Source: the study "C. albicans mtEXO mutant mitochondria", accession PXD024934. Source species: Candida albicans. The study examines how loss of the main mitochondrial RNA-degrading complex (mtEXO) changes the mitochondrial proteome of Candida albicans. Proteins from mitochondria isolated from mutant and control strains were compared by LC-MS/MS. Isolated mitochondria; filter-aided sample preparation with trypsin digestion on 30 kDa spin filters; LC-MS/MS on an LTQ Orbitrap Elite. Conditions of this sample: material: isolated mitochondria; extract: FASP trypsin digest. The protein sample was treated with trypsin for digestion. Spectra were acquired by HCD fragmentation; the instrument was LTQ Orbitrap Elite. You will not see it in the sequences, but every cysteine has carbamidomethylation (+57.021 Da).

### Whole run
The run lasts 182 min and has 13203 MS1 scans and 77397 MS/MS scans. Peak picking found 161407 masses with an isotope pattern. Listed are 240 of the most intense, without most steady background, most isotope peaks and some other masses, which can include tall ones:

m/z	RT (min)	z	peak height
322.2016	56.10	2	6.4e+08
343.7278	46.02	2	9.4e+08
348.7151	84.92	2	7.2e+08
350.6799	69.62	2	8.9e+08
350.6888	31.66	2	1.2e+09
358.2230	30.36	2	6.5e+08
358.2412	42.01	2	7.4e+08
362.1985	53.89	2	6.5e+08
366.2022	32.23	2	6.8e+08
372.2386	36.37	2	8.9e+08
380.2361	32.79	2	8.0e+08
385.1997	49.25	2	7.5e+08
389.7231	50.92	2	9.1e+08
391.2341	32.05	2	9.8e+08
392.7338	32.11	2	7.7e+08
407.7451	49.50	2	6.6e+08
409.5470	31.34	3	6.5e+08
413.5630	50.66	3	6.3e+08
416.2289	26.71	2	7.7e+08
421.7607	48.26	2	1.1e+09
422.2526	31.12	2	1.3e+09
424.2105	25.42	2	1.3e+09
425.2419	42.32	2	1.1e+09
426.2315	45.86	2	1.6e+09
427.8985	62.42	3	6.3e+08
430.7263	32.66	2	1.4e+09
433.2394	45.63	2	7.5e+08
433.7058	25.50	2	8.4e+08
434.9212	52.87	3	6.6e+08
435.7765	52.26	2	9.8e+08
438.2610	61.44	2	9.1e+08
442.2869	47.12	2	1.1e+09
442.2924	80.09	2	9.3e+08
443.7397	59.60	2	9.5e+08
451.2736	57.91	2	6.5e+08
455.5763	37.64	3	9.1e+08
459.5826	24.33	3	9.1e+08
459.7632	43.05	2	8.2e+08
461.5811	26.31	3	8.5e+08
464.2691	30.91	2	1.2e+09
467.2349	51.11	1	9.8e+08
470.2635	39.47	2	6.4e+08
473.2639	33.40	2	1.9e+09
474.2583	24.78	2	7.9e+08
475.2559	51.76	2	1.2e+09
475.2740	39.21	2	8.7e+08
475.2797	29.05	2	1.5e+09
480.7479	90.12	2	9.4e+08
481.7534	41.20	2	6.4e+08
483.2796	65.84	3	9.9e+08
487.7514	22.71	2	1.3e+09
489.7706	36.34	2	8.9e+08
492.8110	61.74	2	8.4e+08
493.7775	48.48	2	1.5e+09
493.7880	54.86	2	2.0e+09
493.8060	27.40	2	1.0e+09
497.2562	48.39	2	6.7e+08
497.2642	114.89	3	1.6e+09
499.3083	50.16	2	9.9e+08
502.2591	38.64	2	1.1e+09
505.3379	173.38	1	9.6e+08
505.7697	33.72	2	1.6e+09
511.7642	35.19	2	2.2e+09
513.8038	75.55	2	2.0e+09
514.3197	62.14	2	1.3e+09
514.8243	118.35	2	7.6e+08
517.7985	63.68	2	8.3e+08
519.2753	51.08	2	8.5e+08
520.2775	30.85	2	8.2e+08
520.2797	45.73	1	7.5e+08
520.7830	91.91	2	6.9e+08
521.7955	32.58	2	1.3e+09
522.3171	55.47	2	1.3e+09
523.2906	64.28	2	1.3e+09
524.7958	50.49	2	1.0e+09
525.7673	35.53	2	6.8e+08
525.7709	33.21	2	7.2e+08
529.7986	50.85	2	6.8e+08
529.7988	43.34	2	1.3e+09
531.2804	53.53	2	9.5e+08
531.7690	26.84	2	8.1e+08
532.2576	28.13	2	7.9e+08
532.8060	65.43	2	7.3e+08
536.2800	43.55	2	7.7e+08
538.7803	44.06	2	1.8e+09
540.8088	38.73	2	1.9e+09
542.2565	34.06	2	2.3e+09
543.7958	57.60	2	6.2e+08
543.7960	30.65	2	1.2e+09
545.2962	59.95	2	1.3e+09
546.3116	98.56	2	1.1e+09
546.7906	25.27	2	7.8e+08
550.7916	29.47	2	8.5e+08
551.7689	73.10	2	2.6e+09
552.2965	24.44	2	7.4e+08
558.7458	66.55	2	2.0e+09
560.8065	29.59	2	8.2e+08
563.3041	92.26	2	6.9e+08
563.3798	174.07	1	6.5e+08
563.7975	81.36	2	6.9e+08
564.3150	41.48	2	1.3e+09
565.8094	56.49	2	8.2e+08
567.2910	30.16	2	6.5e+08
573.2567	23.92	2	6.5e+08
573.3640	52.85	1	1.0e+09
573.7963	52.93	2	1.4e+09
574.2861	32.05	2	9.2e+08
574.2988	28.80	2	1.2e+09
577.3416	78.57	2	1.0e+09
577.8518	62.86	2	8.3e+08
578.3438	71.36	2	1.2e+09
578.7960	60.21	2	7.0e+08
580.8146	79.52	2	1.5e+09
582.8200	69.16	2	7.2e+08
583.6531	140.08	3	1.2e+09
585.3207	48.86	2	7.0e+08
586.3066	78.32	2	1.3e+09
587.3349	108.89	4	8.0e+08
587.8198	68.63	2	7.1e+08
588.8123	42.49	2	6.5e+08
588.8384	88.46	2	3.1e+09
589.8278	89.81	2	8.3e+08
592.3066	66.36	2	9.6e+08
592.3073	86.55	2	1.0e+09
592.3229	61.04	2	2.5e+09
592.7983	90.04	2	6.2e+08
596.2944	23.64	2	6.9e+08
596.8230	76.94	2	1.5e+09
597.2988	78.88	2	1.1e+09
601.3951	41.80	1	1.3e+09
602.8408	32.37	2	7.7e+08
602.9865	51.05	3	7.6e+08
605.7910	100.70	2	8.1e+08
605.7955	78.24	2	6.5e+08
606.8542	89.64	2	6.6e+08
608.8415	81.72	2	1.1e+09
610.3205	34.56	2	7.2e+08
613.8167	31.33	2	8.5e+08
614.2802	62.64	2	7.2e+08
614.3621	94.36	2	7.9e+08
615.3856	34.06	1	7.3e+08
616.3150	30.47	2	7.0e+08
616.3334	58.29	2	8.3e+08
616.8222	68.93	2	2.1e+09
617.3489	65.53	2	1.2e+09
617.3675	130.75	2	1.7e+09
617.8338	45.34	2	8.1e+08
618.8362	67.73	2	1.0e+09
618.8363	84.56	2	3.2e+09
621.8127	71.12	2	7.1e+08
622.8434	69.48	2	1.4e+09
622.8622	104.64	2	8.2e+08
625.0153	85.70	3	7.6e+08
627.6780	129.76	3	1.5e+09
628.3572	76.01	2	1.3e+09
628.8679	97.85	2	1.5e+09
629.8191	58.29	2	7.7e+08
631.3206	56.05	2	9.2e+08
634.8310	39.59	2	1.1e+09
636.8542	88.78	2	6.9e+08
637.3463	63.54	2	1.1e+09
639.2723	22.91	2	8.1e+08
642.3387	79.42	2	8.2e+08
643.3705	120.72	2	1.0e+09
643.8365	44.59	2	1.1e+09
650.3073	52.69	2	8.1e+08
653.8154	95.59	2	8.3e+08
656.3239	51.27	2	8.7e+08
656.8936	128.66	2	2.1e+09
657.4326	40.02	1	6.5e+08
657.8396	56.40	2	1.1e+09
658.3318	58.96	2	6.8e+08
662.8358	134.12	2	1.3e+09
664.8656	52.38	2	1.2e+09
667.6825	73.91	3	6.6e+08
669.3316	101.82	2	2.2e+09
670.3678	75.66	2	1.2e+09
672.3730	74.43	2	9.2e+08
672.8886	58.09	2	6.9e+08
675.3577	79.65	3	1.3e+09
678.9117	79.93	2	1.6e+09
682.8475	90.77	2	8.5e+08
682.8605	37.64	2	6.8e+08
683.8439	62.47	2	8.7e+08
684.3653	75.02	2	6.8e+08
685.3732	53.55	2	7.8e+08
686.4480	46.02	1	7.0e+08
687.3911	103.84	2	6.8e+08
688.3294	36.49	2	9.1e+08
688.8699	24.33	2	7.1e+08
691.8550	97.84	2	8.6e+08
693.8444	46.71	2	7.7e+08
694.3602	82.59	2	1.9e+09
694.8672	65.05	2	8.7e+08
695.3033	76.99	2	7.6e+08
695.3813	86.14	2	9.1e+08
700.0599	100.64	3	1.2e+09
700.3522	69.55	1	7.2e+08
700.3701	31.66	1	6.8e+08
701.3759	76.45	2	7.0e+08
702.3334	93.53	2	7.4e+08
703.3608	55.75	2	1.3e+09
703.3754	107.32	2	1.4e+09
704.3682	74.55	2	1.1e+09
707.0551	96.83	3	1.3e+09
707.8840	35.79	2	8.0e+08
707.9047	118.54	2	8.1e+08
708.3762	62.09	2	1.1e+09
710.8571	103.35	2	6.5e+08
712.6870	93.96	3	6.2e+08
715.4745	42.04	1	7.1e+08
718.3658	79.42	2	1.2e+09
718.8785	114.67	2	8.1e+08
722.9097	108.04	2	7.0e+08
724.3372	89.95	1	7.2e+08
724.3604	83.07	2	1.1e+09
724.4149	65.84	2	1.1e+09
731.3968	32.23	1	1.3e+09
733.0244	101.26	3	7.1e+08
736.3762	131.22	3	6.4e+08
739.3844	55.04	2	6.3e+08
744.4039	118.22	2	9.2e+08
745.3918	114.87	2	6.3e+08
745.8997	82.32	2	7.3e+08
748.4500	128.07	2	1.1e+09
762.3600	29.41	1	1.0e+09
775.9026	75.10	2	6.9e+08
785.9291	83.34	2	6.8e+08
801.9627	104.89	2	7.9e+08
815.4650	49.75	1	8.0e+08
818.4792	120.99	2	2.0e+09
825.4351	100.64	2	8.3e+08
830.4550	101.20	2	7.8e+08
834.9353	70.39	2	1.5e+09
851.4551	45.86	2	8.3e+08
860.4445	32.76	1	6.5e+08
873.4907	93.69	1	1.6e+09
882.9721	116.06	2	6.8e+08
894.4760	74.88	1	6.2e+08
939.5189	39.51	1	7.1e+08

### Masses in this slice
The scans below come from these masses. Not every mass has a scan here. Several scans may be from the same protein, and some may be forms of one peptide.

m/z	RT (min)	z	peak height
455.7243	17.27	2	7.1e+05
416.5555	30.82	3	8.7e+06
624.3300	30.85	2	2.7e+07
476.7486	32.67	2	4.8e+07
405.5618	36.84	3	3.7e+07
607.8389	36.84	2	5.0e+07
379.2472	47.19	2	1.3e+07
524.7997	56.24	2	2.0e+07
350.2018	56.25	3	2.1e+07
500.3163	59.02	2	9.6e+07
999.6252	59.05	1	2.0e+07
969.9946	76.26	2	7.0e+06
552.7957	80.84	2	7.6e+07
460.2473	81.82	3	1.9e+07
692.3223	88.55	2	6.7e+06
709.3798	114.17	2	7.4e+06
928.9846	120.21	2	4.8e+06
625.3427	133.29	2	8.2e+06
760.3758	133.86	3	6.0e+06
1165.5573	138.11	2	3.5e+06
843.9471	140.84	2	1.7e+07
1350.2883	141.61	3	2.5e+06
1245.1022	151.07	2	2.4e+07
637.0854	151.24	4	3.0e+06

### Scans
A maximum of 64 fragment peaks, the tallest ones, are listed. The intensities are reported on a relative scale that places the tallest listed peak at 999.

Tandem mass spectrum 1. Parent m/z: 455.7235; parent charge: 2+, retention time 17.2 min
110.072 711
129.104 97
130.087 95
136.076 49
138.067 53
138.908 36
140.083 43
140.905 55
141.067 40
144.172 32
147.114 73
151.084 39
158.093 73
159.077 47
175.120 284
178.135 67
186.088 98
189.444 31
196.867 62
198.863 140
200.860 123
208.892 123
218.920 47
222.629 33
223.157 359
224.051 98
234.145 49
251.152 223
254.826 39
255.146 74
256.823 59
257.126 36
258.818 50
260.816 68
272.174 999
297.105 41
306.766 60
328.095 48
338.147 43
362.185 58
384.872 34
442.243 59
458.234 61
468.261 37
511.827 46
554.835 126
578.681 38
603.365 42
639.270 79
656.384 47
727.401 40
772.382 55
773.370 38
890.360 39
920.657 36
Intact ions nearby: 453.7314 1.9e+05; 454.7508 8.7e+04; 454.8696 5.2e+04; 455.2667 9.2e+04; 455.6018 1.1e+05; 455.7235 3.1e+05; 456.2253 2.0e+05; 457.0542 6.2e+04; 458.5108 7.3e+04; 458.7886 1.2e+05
Explained peaks:
110.072 Imm-H
158.093 y1-NH3
175.120 y1
223.157 a2
251.152 b2
255.146 y2-NH3
257.126 y5-H2O++
272.174 y2
362.185 b3-H2O
Rank 1: HIEGSDPR
Reliability: 0.70
Source protein: Proteasome regulatory particle lid subunit (RPN5, A0A1D8PP77), if the peptide is right

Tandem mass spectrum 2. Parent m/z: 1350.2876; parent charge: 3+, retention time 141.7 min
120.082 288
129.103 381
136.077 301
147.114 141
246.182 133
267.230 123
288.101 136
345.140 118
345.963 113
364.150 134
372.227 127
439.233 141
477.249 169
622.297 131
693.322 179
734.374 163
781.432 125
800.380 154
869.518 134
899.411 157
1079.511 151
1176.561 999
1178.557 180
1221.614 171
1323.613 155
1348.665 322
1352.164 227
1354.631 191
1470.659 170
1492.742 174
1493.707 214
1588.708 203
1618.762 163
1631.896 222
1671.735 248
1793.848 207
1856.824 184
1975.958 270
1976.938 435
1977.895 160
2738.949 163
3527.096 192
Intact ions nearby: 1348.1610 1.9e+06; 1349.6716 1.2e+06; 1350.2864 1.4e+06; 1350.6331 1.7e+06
Explained peaks:
120.082 Imm-F
129.103 y1-H2O
136.077 Imm-Y
147.114 y1
345.140 internal TGAD
372.227 b3-NH3
477.249 y4
693.322 y6
734.374 b6
800.380 b14-NH3++
1079.511 y10
1176.561 y11
1323.613 y12
1354.631 b12
1671.735 y15
1856.824 y17
Rank 1: KFIESETGADYLDFLYNNAGQSCTFPATDVTDAQMK with an M+1 precursor
Reliability: 0.80
Runners-up: KFIESETGADYLDFLYN[Deamidated]NAGQSCTFPATDVTDAQMK, 0.05
The 1 Da shift has two readings: isotope or deamidation.
Source protein: Acylglycerone-phosphate reductase (AYR1, A0A1D8PJ12)

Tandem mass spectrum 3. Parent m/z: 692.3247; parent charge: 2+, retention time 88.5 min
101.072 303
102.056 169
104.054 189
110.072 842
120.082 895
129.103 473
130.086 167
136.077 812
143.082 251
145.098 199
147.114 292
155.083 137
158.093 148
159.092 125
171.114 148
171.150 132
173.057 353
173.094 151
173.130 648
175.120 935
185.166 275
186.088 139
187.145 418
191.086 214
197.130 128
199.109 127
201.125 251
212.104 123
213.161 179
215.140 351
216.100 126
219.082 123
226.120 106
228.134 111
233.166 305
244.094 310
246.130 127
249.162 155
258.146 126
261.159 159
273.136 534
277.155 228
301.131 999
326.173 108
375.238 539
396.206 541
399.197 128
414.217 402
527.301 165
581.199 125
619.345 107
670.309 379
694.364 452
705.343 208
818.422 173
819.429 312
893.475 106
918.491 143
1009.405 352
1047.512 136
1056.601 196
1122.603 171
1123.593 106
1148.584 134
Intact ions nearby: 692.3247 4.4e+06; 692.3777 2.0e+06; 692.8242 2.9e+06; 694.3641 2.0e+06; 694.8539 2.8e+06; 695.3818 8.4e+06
Explained peaks: none made
Rank 1: no reliable match

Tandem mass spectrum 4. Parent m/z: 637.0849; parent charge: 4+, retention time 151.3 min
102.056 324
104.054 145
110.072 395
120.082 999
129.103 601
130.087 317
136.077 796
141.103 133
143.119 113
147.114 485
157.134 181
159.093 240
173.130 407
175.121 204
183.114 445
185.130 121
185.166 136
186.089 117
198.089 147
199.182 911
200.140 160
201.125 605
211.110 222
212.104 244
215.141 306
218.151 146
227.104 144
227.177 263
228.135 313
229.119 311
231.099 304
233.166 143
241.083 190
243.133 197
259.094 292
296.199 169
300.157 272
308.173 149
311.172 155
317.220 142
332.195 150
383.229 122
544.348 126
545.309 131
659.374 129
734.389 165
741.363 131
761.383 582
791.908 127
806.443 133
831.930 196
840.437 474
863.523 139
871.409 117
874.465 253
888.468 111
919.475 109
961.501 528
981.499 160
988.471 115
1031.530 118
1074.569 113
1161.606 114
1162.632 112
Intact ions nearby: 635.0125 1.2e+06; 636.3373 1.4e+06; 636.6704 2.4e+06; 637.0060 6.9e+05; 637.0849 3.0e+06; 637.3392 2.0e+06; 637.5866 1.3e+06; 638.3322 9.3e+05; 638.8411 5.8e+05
Explained peaks:
102.056 Imm-E
104.054 Imm-M
110.072 Imm-H
129.103 y1-H2O
130.087 y1-NH3
136.077 Imm-Y
147.114 y1
199.182 a2
227.177 b2
300.157 internal DAI
308.173 internal IGH
317.220 y3
831.930 y14++
871.409 y7
888.468 y15++
981.499 y17++
Rank 1: LLEEVDAIGHLINKEEMMYGIK
Reliability: 0.90
Source protein: Proteasome regulatory particle lid subunit (RPN5, A0A1D8PP77)
Apparently also in the isolation window: LSISISEAEVAR, 2+, precursor 637.85. Ions: y1 175.121, b2 201.125, y5 545.309, y7 761.383, y8 874.465, y9 961.501

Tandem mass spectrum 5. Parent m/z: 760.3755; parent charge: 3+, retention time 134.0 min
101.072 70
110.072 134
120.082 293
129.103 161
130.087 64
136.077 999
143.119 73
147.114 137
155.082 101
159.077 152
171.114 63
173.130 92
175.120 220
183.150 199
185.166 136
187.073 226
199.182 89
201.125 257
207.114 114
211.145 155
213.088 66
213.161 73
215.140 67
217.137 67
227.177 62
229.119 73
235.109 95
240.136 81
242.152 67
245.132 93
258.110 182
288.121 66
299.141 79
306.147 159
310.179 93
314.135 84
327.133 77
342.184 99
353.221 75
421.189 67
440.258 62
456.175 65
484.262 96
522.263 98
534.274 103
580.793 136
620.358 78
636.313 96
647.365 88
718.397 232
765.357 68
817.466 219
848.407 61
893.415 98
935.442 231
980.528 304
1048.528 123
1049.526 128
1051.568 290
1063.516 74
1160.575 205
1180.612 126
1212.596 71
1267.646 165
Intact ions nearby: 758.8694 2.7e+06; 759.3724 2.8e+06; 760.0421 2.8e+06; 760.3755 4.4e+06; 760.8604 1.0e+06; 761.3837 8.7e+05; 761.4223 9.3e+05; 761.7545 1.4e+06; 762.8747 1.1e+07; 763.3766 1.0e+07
Explained peaks:
101.072 Imm-Q
120.082 Imm-F
136.077 Imm-Y
175.120 y1
201.125 a2
229.119 b2
314.135 internal PES
580.793 y10++
636.313 y5
765.357 y6
893.415 y7
1063.516 y9
1160.575 y10
Rank 1: DLPESSIYNVPGIQEAFNER with an M+1 precursor
Reliability: 0.85
Source protein: Acylglycerone-phosphate reductase (AYR1, A0A1D8PJ12)

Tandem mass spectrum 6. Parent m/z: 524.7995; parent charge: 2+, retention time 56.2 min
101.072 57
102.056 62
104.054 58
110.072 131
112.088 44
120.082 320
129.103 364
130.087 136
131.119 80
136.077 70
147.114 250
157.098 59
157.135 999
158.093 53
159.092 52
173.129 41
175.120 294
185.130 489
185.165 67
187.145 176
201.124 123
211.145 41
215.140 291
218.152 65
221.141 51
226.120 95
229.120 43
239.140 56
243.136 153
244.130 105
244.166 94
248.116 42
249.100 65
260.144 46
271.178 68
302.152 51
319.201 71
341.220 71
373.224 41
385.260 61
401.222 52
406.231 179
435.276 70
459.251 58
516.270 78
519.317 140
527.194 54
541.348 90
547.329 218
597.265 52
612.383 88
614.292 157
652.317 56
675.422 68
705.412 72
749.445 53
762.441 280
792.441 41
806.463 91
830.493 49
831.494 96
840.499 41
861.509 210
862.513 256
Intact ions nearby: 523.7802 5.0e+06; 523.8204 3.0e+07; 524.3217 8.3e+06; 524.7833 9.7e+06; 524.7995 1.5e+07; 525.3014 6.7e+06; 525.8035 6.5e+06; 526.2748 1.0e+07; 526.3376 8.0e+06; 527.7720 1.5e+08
Explained peaks:
102.056 Imm-E
104.054 Imm-M
120.082 Imm-F
129.103 y1-H2O
130.087 y1-NH3
147.114 y1
215.140 a2
243.136 b2
302.152 internal PFG
373.224 internal KPF
401.222 internal PFGV
459.251 y8-H2O++
547.329 y5
675.422 y6
806.463 y7
Rank 1: LEMKPFGVK
Reliability: 0.99
Source protein: Acylglycerone-phosphate reductase (AYR1, A0A1D8PJ12)

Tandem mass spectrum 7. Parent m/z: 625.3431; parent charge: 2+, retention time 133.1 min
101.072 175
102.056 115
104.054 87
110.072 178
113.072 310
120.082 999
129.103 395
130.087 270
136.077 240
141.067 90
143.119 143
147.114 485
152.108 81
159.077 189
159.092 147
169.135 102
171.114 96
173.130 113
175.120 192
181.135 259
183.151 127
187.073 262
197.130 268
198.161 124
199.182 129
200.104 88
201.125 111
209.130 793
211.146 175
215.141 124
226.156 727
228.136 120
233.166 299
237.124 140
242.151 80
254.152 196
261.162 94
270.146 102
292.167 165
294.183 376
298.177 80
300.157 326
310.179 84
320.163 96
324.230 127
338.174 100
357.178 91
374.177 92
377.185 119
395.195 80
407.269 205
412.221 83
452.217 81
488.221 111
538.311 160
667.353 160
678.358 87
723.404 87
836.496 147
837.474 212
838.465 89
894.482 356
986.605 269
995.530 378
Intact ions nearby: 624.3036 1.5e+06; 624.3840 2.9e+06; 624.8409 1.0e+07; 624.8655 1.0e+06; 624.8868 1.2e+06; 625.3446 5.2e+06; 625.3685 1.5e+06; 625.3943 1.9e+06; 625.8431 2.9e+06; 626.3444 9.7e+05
Explained peaks: none made
Rank 1: no reliable match

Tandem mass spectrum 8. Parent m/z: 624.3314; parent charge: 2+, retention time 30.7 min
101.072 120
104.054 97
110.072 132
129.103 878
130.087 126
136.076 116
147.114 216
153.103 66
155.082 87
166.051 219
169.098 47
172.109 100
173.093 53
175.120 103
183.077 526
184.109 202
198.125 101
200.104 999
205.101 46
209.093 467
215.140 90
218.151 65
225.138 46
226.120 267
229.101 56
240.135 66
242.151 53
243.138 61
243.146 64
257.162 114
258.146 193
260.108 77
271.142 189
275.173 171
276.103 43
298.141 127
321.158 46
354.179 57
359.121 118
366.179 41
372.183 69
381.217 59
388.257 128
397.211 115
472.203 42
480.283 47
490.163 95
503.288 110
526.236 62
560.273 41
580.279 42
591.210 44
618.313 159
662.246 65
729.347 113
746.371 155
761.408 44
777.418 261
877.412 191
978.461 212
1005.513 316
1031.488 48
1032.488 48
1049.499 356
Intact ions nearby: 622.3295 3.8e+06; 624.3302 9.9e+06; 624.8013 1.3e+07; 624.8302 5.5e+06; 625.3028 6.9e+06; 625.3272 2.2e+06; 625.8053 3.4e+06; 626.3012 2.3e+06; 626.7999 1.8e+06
Explained peaks:
104.054 Imm-M
129.103 y1-H2O
130.087 y1-NH3
136.076 Imm-Y
147.114 y1
218.151 y2
225.138 b2-H2O
226.120 b2-NH3
243.146 b2
381.217 y3
480.283 y4
777.418 y7
1005.513 y9
Rank 1: NKPMPAEVYAK
Reliability: 0.99
Source protein: Acylglycerone-phosphate reductase (AYR1, A0A1D8PJ12)
Apparently also in the isolation window: AQATMQDDIQK, 2+, precursor 624.80. Ions: b2 200.104, b3 271.142, y2 275.173, y3 388.257, y4 503.288, y5 618.313, y6 746.371, y7 877.412, y8 978.461, y9 1049.499

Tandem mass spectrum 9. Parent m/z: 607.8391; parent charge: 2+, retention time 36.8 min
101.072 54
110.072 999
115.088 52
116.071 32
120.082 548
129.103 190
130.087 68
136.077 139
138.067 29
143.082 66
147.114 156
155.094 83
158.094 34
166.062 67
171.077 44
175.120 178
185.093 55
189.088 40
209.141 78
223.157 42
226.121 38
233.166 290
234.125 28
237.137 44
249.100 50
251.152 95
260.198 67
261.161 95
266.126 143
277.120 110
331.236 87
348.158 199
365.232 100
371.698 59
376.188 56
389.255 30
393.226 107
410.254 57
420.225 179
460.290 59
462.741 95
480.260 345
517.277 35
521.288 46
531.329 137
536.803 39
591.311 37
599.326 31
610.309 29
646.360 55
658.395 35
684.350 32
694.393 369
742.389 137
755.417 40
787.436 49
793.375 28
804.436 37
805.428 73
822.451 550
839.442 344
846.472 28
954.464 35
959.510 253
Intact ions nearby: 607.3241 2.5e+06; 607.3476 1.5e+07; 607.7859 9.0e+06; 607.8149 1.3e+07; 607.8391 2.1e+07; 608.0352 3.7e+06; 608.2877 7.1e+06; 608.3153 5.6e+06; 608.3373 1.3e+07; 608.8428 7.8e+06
Explained peaks:
101.072 Imm-Q
110.072 Imm-H
115.088 a2
136.077 Imm-Y
143.082 b2
158.094 y1-NH3
175.120 y1
223.157 internal IH-CO
251.152 internal IH
266.126 internal HQ
365.232 a4
389.255 y3
393.226 b4
460.290 y4
480.260 y8++
521.288 b5
531.329 y5
536.803 y9++
599.326 prec-NH3++
684.350 b6
694.393 y6
804.436 y7-H2O
805.428 y7-NH3
822.451 y7
959.510 y8
Rank 1: AAIHQYAATLR
Reliability: 0.99
Source protein: Acylglycerone-phosphate reductase (AYR1, A0A1D8PJ12)
Apparently also in the isolation window: FLDPPQNQQK, 2+, precursor 607.81. Ions: y1 147.114, b2 261.161, b3 376.188, y4 517.277, y6 742.389, y7 839.442, y8 954.464

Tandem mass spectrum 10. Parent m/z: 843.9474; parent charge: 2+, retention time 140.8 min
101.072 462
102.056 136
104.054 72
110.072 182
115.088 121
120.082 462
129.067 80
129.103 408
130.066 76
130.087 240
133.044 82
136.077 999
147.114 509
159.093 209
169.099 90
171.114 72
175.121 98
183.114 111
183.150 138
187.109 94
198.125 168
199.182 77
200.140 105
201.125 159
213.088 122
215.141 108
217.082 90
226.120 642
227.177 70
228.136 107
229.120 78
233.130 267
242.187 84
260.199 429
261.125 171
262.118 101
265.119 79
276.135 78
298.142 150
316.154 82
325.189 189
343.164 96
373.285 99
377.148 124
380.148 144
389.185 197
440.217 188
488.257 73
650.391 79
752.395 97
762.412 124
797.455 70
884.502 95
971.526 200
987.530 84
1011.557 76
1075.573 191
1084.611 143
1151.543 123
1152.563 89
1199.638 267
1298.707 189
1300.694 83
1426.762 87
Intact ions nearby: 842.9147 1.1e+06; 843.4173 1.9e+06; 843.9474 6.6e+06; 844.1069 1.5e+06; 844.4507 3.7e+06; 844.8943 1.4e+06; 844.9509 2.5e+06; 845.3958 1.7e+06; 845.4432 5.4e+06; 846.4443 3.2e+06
Explained peaks:
101.072 Imm-Q
120.082 Imm-F
129.103 y1-H2O
130.087 y1-NH3
136.077 Imm-Y
147.114 y1
183.114 internal LS-H2O
198.125 internal PQ-CO
199.182 internal IL-CO
200.140 internal QV-CO
201.125 internal LS
226.120 internal PQ
227.177 internal IL
228.136 internal QV
229.120 internal DL
233.130 a2
242.187 y2-H2O
260.199 y2
261.125 b2
262.118 internal FN
298.142 internal DLS-H2O
316.154 internal DLS
325.189 internal PQV
343.164 internal QVD
373.285 y3
389.185 b3
440.217 internal PQVD
488.257 b4
650.391 y5
762.412 y13++
797.455 y6
884.502 y7
971.526 y8
1084.611 y9
1151.543 b10
1199.638 y10
1298.707 y11
1426.762 y12
Rank 1: YPQVDLSSFNYILK
Reliability: 0.99
Source protein: Syntaxin-binding protein (CAALFM_C406810CA, A0A1D8PMN4)

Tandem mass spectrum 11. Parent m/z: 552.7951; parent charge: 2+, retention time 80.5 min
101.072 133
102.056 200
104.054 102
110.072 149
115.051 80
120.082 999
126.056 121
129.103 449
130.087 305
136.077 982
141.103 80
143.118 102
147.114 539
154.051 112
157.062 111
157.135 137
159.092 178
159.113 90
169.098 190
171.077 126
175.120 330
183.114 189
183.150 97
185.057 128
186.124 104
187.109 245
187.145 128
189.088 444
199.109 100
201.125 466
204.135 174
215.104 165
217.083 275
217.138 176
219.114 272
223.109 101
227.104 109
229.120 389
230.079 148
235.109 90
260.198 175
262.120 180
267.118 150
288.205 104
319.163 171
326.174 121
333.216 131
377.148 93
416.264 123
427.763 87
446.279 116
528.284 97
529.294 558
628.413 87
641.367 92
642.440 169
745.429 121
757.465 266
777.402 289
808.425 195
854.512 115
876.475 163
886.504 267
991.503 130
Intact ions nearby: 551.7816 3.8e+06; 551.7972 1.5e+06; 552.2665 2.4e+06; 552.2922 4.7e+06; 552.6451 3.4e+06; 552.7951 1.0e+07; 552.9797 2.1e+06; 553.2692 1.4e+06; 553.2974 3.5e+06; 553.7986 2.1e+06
Explained peaks:
102.056 Imm-E
129.103 y1-H2O
130.087 y1-NH3
147.114 y1
201.125 a2
229.120 b2
333.216 y3
777.402 y7
876.475 y8
991.503 y9
Rank 1: LDVSDLESVK
Reliability: 0.99
Source protein: Acylglycerone-phosphate reductase (AYR1, A0A1D8PJ12)

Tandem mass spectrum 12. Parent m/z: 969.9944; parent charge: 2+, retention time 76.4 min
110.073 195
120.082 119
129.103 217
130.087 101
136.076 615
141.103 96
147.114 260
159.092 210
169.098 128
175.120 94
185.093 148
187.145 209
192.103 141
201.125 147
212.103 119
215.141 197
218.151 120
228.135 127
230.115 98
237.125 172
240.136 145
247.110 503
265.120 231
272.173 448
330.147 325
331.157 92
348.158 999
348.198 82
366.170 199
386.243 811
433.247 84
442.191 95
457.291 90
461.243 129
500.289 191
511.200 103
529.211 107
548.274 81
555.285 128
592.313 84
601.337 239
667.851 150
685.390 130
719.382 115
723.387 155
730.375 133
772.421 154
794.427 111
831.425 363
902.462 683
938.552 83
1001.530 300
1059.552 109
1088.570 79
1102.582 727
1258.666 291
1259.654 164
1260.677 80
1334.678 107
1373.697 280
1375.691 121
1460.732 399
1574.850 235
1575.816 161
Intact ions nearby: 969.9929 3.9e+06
Explained peaks: none made
Rank 1: unidentified

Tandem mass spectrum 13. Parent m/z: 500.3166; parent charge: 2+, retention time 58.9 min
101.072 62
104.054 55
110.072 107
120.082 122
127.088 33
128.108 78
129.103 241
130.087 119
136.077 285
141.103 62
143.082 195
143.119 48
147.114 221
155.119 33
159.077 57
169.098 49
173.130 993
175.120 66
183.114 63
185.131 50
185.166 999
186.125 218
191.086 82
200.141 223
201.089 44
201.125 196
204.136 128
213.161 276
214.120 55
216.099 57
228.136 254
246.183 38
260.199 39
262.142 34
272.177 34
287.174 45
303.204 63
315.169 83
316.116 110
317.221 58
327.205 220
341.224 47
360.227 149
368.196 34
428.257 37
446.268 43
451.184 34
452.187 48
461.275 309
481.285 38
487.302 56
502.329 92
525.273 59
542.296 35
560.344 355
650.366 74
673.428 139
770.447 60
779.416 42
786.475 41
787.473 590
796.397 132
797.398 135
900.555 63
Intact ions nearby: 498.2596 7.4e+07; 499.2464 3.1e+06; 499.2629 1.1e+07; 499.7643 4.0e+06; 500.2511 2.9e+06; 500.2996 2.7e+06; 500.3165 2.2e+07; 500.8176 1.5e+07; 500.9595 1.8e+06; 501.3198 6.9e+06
Explained peaks:
129.103 y1-H2O
130.087 y1-NH3
147.114 y1
159.077 internal TG
173.130 internal VT-CO
183.114 internal VT-H2O
185.166 a2
200.141 internal IN-CO
201.125 internal VT
213.161 b2
214.120 internal GGV
216.099 internal TGG
228.136 internal IN
246.183 y2
303.204 y3
315.169 internal VTGG
327.205 b3
360.227 y4
461.275 y5
560.344 y6
673.428 y7
770.447 y8-NH3
787.473 y8
900.555 y9
Rank 1: VINIVTGGVK
Reliability: 0.99
Source protein: Acylglycerone-phosphate reductase (AYR1, A0A1D8PJ12)

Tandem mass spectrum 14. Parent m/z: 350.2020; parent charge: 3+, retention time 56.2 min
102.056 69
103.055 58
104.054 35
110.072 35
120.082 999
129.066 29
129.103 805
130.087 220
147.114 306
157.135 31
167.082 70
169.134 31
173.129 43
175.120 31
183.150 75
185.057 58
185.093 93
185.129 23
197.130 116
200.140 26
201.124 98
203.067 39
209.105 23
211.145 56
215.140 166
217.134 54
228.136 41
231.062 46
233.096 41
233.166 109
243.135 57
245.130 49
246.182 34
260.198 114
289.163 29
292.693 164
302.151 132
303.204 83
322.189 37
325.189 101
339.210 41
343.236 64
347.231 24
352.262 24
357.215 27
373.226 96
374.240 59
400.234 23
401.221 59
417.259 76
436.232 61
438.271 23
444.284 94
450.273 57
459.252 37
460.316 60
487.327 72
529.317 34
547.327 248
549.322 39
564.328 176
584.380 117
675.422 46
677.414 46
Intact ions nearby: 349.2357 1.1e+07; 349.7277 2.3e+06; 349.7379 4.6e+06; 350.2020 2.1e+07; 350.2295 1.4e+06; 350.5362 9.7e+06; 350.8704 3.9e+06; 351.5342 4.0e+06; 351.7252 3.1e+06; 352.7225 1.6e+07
The same neutral mass as scan 6, in a different charge state and at about the same time. Shared peaks include that scan's b2, y1, y5 and y6.
Explained peaks:
102.056 Imm-E
104.054 Imm-M
120.082 Imm-F
129.103 y1-H2O
130.087 y1-NH3
147.114 y1
215.140 a2
243.135 b2
246.182 y2
302.151 internal PFG
303.204 y3
373.226 internal KPF
401.221 internal PFGV
450.273 y4
459.252 y8-H2O++
547.327 y5
675.422 y6
Rank 1: LEMKPFGVK
Reliability: 0.99
Source protein: Acylglycerone-phosphate reductase (AYR1, A0A1D8PJ12)

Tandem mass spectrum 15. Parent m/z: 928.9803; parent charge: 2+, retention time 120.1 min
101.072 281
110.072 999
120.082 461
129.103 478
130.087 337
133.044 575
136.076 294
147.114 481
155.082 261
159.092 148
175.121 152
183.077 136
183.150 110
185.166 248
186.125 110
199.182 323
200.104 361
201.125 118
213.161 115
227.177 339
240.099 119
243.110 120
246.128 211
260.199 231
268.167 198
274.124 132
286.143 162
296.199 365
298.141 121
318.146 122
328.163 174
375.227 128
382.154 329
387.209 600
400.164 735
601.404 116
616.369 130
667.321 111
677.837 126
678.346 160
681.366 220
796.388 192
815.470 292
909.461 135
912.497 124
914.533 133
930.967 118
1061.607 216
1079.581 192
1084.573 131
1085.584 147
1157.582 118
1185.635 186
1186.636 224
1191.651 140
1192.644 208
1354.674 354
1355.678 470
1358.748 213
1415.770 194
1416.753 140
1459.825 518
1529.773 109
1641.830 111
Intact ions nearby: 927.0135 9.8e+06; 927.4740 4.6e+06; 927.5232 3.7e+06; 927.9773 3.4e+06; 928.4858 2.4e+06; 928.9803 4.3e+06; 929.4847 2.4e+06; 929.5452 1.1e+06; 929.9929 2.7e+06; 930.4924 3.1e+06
Explained peaks:
101.072 Imm-Q
120.082 Imm-F
129.103 y1-H2O
130.087 y1-NH3
147.114 y1
183.077 b2-NH3
200.104 b2
260.199 y2
298.141 internal PAE
328.163 b3
375.227 y3
616.369 y5
667.321 b7
815.470 y7
914.533 y8
1061.607 y9
1358.748 y12
1415.770 y13
Rank 1: AQQNGPAEFVAQQLDLK
Reliability: 0.99
Source protein: Syntaxin-binding protein (CAALFM_C406810CA, A0A1D8PMN4)

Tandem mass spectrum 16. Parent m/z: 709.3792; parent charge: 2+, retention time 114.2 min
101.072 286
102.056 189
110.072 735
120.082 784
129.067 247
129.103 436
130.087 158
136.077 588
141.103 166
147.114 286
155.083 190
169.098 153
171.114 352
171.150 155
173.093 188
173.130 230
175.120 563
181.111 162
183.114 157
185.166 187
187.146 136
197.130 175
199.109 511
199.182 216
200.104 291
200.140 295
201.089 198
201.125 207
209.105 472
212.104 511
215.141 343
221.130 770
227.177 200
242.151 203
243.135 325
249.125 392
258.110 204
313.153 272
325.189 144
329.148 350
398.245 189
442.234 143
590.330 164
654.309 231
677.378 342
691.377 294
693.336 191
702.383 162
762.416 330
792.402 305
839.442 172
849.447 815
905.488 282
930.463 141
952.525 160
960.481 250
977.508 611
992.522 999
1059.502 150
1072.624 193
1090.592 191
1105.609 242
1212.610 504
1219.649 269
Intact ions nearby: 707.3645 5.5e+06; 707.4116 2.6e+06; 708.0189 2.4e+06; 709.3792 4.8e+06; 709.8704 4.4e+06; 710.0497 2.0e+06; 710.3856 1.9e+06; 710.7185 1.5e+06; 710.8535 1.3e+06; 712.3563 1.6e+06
Explained peaks:
101.072 Imm-Q
120.082 Imm-F
171.114 a2
175.120 y1
199.109 b2
313.153 b3
325.189 internal PNI
677.378 y5
792.402 y6
905.488 y7
992.522 y8
1105.609 y9
1219.649 y10
Rank 1: TPNISIDQFLNR
Reliability: 0.99
Source protein: Cyclin (CAALFM_C302720WA, A0A1D8PJH4)
Apparently also in the isolation window: AGAELQSATSAAVSR, 2+, precursor 709.87. Ions: b2 129.067, b3 200.104, b4 329.148, b5 442.234, y6 590.330, y7 691.377, y8 762.416, y9 849.447, y10 977.508, y11 1090.592

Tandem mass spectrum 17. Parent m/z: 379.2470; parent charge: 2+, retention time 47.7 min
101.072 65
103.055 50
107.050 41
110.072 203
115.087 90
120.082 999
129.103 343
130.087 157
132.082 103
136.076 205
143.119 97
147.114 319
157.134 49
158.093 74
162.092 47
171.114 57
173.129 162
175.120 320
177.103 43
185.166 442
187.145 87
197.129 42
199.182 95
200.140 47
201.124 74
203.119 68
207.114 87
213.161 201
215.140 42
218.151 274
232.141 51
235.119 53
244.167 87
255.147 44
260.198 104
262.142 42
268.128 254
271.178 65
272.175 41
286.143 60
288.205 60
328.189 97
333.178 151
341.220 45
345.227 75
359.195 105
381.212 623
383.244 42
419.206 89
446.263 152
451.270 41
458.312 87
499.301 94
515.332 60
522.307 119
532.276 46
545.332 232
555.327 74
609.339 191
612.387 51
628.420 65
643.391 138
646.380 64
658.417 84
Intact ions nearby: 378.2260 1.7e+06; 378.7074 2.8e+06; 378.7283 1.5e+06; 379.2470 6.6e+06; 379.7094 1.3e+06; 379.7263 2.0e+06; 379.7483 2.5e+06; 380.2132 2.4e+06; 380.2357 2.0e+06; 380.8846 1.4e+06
Explained peaks:
129.103 y1-H2O
130.087 y1-NH3
147.114 y1
185.166 a2
200.140 y2-H2O
201.124 y2-NH3
213.161 b2
218.151 y2
328.189 internal VLD
333.178 y3
446.263 y4
545.332 y5
658.417 y6
Rank 1: VLVLDAK
Reliability: 0.98
Source protein: Syntaxin-binding protein (CAALFM_C406810CA, A0A1D8PMN4)

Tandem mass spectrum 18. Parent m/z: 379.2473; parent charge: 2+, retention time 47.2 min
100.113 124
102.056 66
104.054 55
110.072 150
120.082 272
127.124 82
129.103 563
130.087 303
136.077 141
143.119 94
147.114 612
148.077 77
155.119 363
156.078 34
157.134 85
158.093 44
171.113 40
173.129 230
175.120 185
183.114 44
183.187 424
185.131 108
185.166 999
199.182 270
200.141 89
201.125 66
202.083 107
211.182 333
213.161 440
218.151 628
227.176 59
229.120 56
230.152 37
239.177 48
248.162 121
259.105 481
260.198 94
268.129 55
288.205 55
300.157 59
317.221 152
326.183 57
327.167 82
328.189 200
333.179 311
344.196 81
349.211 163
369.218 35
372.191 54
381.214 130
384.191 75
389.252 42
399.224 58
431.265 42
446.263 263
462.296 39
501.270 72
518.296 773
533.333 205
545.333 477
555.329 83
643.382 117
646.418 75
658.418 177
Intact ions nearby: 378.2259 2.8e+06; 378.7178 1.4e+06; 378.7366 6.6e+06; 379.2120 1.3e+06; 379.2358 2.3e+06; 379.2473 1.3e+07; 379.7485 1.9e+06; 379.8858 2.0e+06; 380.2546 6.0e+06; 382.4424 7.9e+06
Same precursor as scan 17. Shared peaks include that scan's b2, y1, y2, y3, y4, y5 and y6.
Explained peaks:
129.103 y1-H2O
130.087 y1-NH3
147.114 y1
185.166 a2
200.141 y2-H2O
201.125 y2-NH3
213.161 b2
218.151 y2
300.157 internal LDA
328.189 internal VLD
333.179 y3
399.224 internal VLDA
446.263 y4
545.333 y5
658.418 y6
Rank 1: VLVLDAK
Reliability: 0.99
Source protein: Syntaxin-binding protein (CAALFM_C406810CA, A0A1D8PMN4)

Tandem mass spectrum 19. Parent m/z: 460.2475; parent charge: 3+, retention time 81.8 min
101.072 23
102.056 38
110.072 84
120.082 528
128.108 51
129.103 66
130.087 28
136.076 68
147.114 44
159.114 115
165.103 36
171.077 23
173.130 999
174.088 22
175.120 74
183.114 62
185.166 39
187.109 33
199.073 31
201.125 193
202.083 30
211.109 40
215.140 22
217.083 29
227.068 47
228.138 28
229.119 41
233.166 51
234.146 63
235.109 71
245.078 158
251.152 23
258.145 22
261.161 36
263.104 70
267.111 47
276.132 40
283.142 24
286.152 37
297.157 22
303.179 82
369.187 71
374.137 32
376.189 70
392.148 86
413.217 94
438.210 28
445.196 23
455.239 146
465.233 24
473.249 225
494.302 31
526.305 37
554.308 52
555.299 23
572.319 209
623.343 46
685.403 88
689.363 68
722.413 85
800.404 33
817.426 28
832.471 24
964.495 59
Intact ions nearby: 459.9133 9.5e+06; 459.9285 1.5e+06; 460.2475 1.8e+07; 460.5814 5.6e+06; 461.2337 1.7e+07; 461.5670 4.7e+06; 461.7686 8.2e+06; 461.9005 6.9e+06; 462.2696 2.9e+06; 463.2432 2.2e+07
Explained peaks:
101.072 Imm-Q
102.056 Imm-E
110.072 Imm-H
120.082 Imm-F
129.103 y1-H2O
130.087 y1-NH3
136.076 Imm-Y
147.114 y1
211.109 b2-NH3
228.138 b2
258.145 y2-H2O
297.157 b3-H2O
413.217 y3
526.305 y4
689.363 b6
800.404 y6-NH3
817.426 y6
964.495 y7
Rank 1: LNSVFQYLHEK with an M+1 precursor
Reliability: 0.95
Source protein: Acylglycerone-phosphate reductase (AYR1, A0A1D8PJ12)

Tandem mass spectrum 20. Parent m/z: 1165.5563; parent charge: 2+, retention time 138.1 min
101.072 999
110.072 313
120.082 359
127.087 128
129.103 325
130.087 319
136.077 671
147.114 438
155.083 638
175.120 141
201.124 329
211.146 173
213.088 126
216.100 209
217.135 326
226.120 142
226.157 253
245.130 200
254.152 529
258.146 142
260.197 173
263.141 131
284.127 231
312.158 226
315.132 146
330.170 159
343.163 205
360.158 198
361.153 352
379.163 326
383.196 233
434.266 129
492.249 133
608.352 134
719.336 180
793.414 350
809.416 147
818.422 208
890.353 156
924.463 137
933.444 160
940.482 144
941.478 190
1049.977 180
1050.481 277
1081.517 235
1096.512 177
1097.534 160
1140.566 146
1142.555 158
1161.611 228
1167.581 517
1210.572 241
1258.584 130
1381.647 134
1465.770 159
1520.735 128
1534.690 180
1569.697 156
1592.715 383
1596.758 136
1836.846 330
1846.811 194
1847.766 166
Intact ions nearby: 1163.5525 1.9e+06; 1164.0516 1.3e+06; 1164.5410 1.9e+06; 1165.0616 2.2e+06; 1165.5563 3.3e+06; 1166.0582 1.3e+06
Explained peaks:
101.072 Imm-Q
120.082 Imm-F
129.103 y1-H2O
130.087 y1-NH3
136.077 Imm-Y
147.114 y1
284.127 internal PDA
360.158 internal FPD
361.153 b3-H2O
379.163 b3
383.196 internal PDAV
492.249 b4
608.352 y5
719.336 b6-NH3
1081.517 y10
1210.572 y11
1592.715 y15
1836.846 y17
Rank 1: YSQLPFPDAVESADAELNAYK with an M+2 precursor
Reliability: 0.65
Source protein: Syntaxin-binding protein (CAALFM_C406810CA, A0A1D8PMN4), if the peptide is right

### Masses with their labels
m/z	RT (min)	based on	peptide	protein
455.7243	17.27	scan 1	HIEGSDPR (uncertain)	RPN5, if the peptide is right
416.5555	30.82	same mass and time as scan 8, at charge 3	NKPMPAEVYAK	AYR1
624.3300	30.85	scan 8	NKPMPAEVYAK	AYR1
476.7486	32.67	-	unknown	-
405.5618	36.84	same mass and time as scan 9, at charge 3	AAIHQYAATLR	AYR1
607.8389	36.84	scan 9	AAIHQYAATLR	AYR1
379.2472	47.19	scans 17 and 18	VLVLDAK	Syntaxin-binding protein (A0A1D8PMN4)
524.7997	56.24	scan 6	LEMKPFGVK	AYR1
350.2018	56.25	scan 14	LEMKPFGVK	AYR1
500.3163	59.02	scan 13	VINIVTGGVK	AYR1
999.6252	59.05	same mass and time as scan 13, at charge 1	VINIVTGGVK	AYR1
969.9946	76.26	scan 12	unknown	-
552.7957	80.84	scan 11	LDVSDLESVK	AYR1
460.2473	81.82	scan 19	LNSVFQYLHEK with an M+1 precursor	AYR1
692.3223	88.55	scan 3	unknown	-
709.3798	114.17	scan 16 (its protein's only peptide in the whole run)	TPNISIDQFLNR	Cyclin (A0A1D8PJH4) (rests on one peptide)
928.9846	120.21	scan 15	AQQNGPAEFVAQQLDLK	Syntaxin-binding protein (A0A1D8PMN4)
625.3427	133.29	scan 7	unknown	-
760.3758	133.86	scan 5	DLPESSIYNVPGIQEAFNER with an M+1 precursor	AYR1
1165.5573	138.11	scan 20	YSQLPFPDAVESADAELNAYK with an M+2 precursor (uncertain)	Syntaxin-binding protein (A0A1D8PMN4), if the peptide is right
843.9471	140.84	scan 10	YPQVDLSSFNYILK	Syntaxin-binding protein (A0A1D8PMN4)
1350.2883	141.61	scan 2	KFIESETGADYLDFLYNNAGQSCTFPATDVTDAQMK with an M+1 precursor (uncertain)	AYR1
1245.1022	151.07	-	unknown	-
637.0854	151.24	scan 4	LLEEVDAIGHLINKEEMMYGIK	RPN5

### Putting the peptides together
- Scans 2, 5, 6, 8, 9, 11, 13, 14 and 19: 8 peptides of Acylglycerone-phosphate reductase (AYR1, A0A1D8PJ12). These scans cover residues 56-65, 69-104, 155-184, 192-211, 218-228 and 276-286 of its 293 residues.
- Scans 10, 15, 17 and 18: 3 peptides of Syntaxin-binding protein (CAALFM_C406810CA, A0A1D8PMN4). These scans cover residues 42-48, 205-221 and 457-470 of its 640 residues. Scan 20 may belong here too.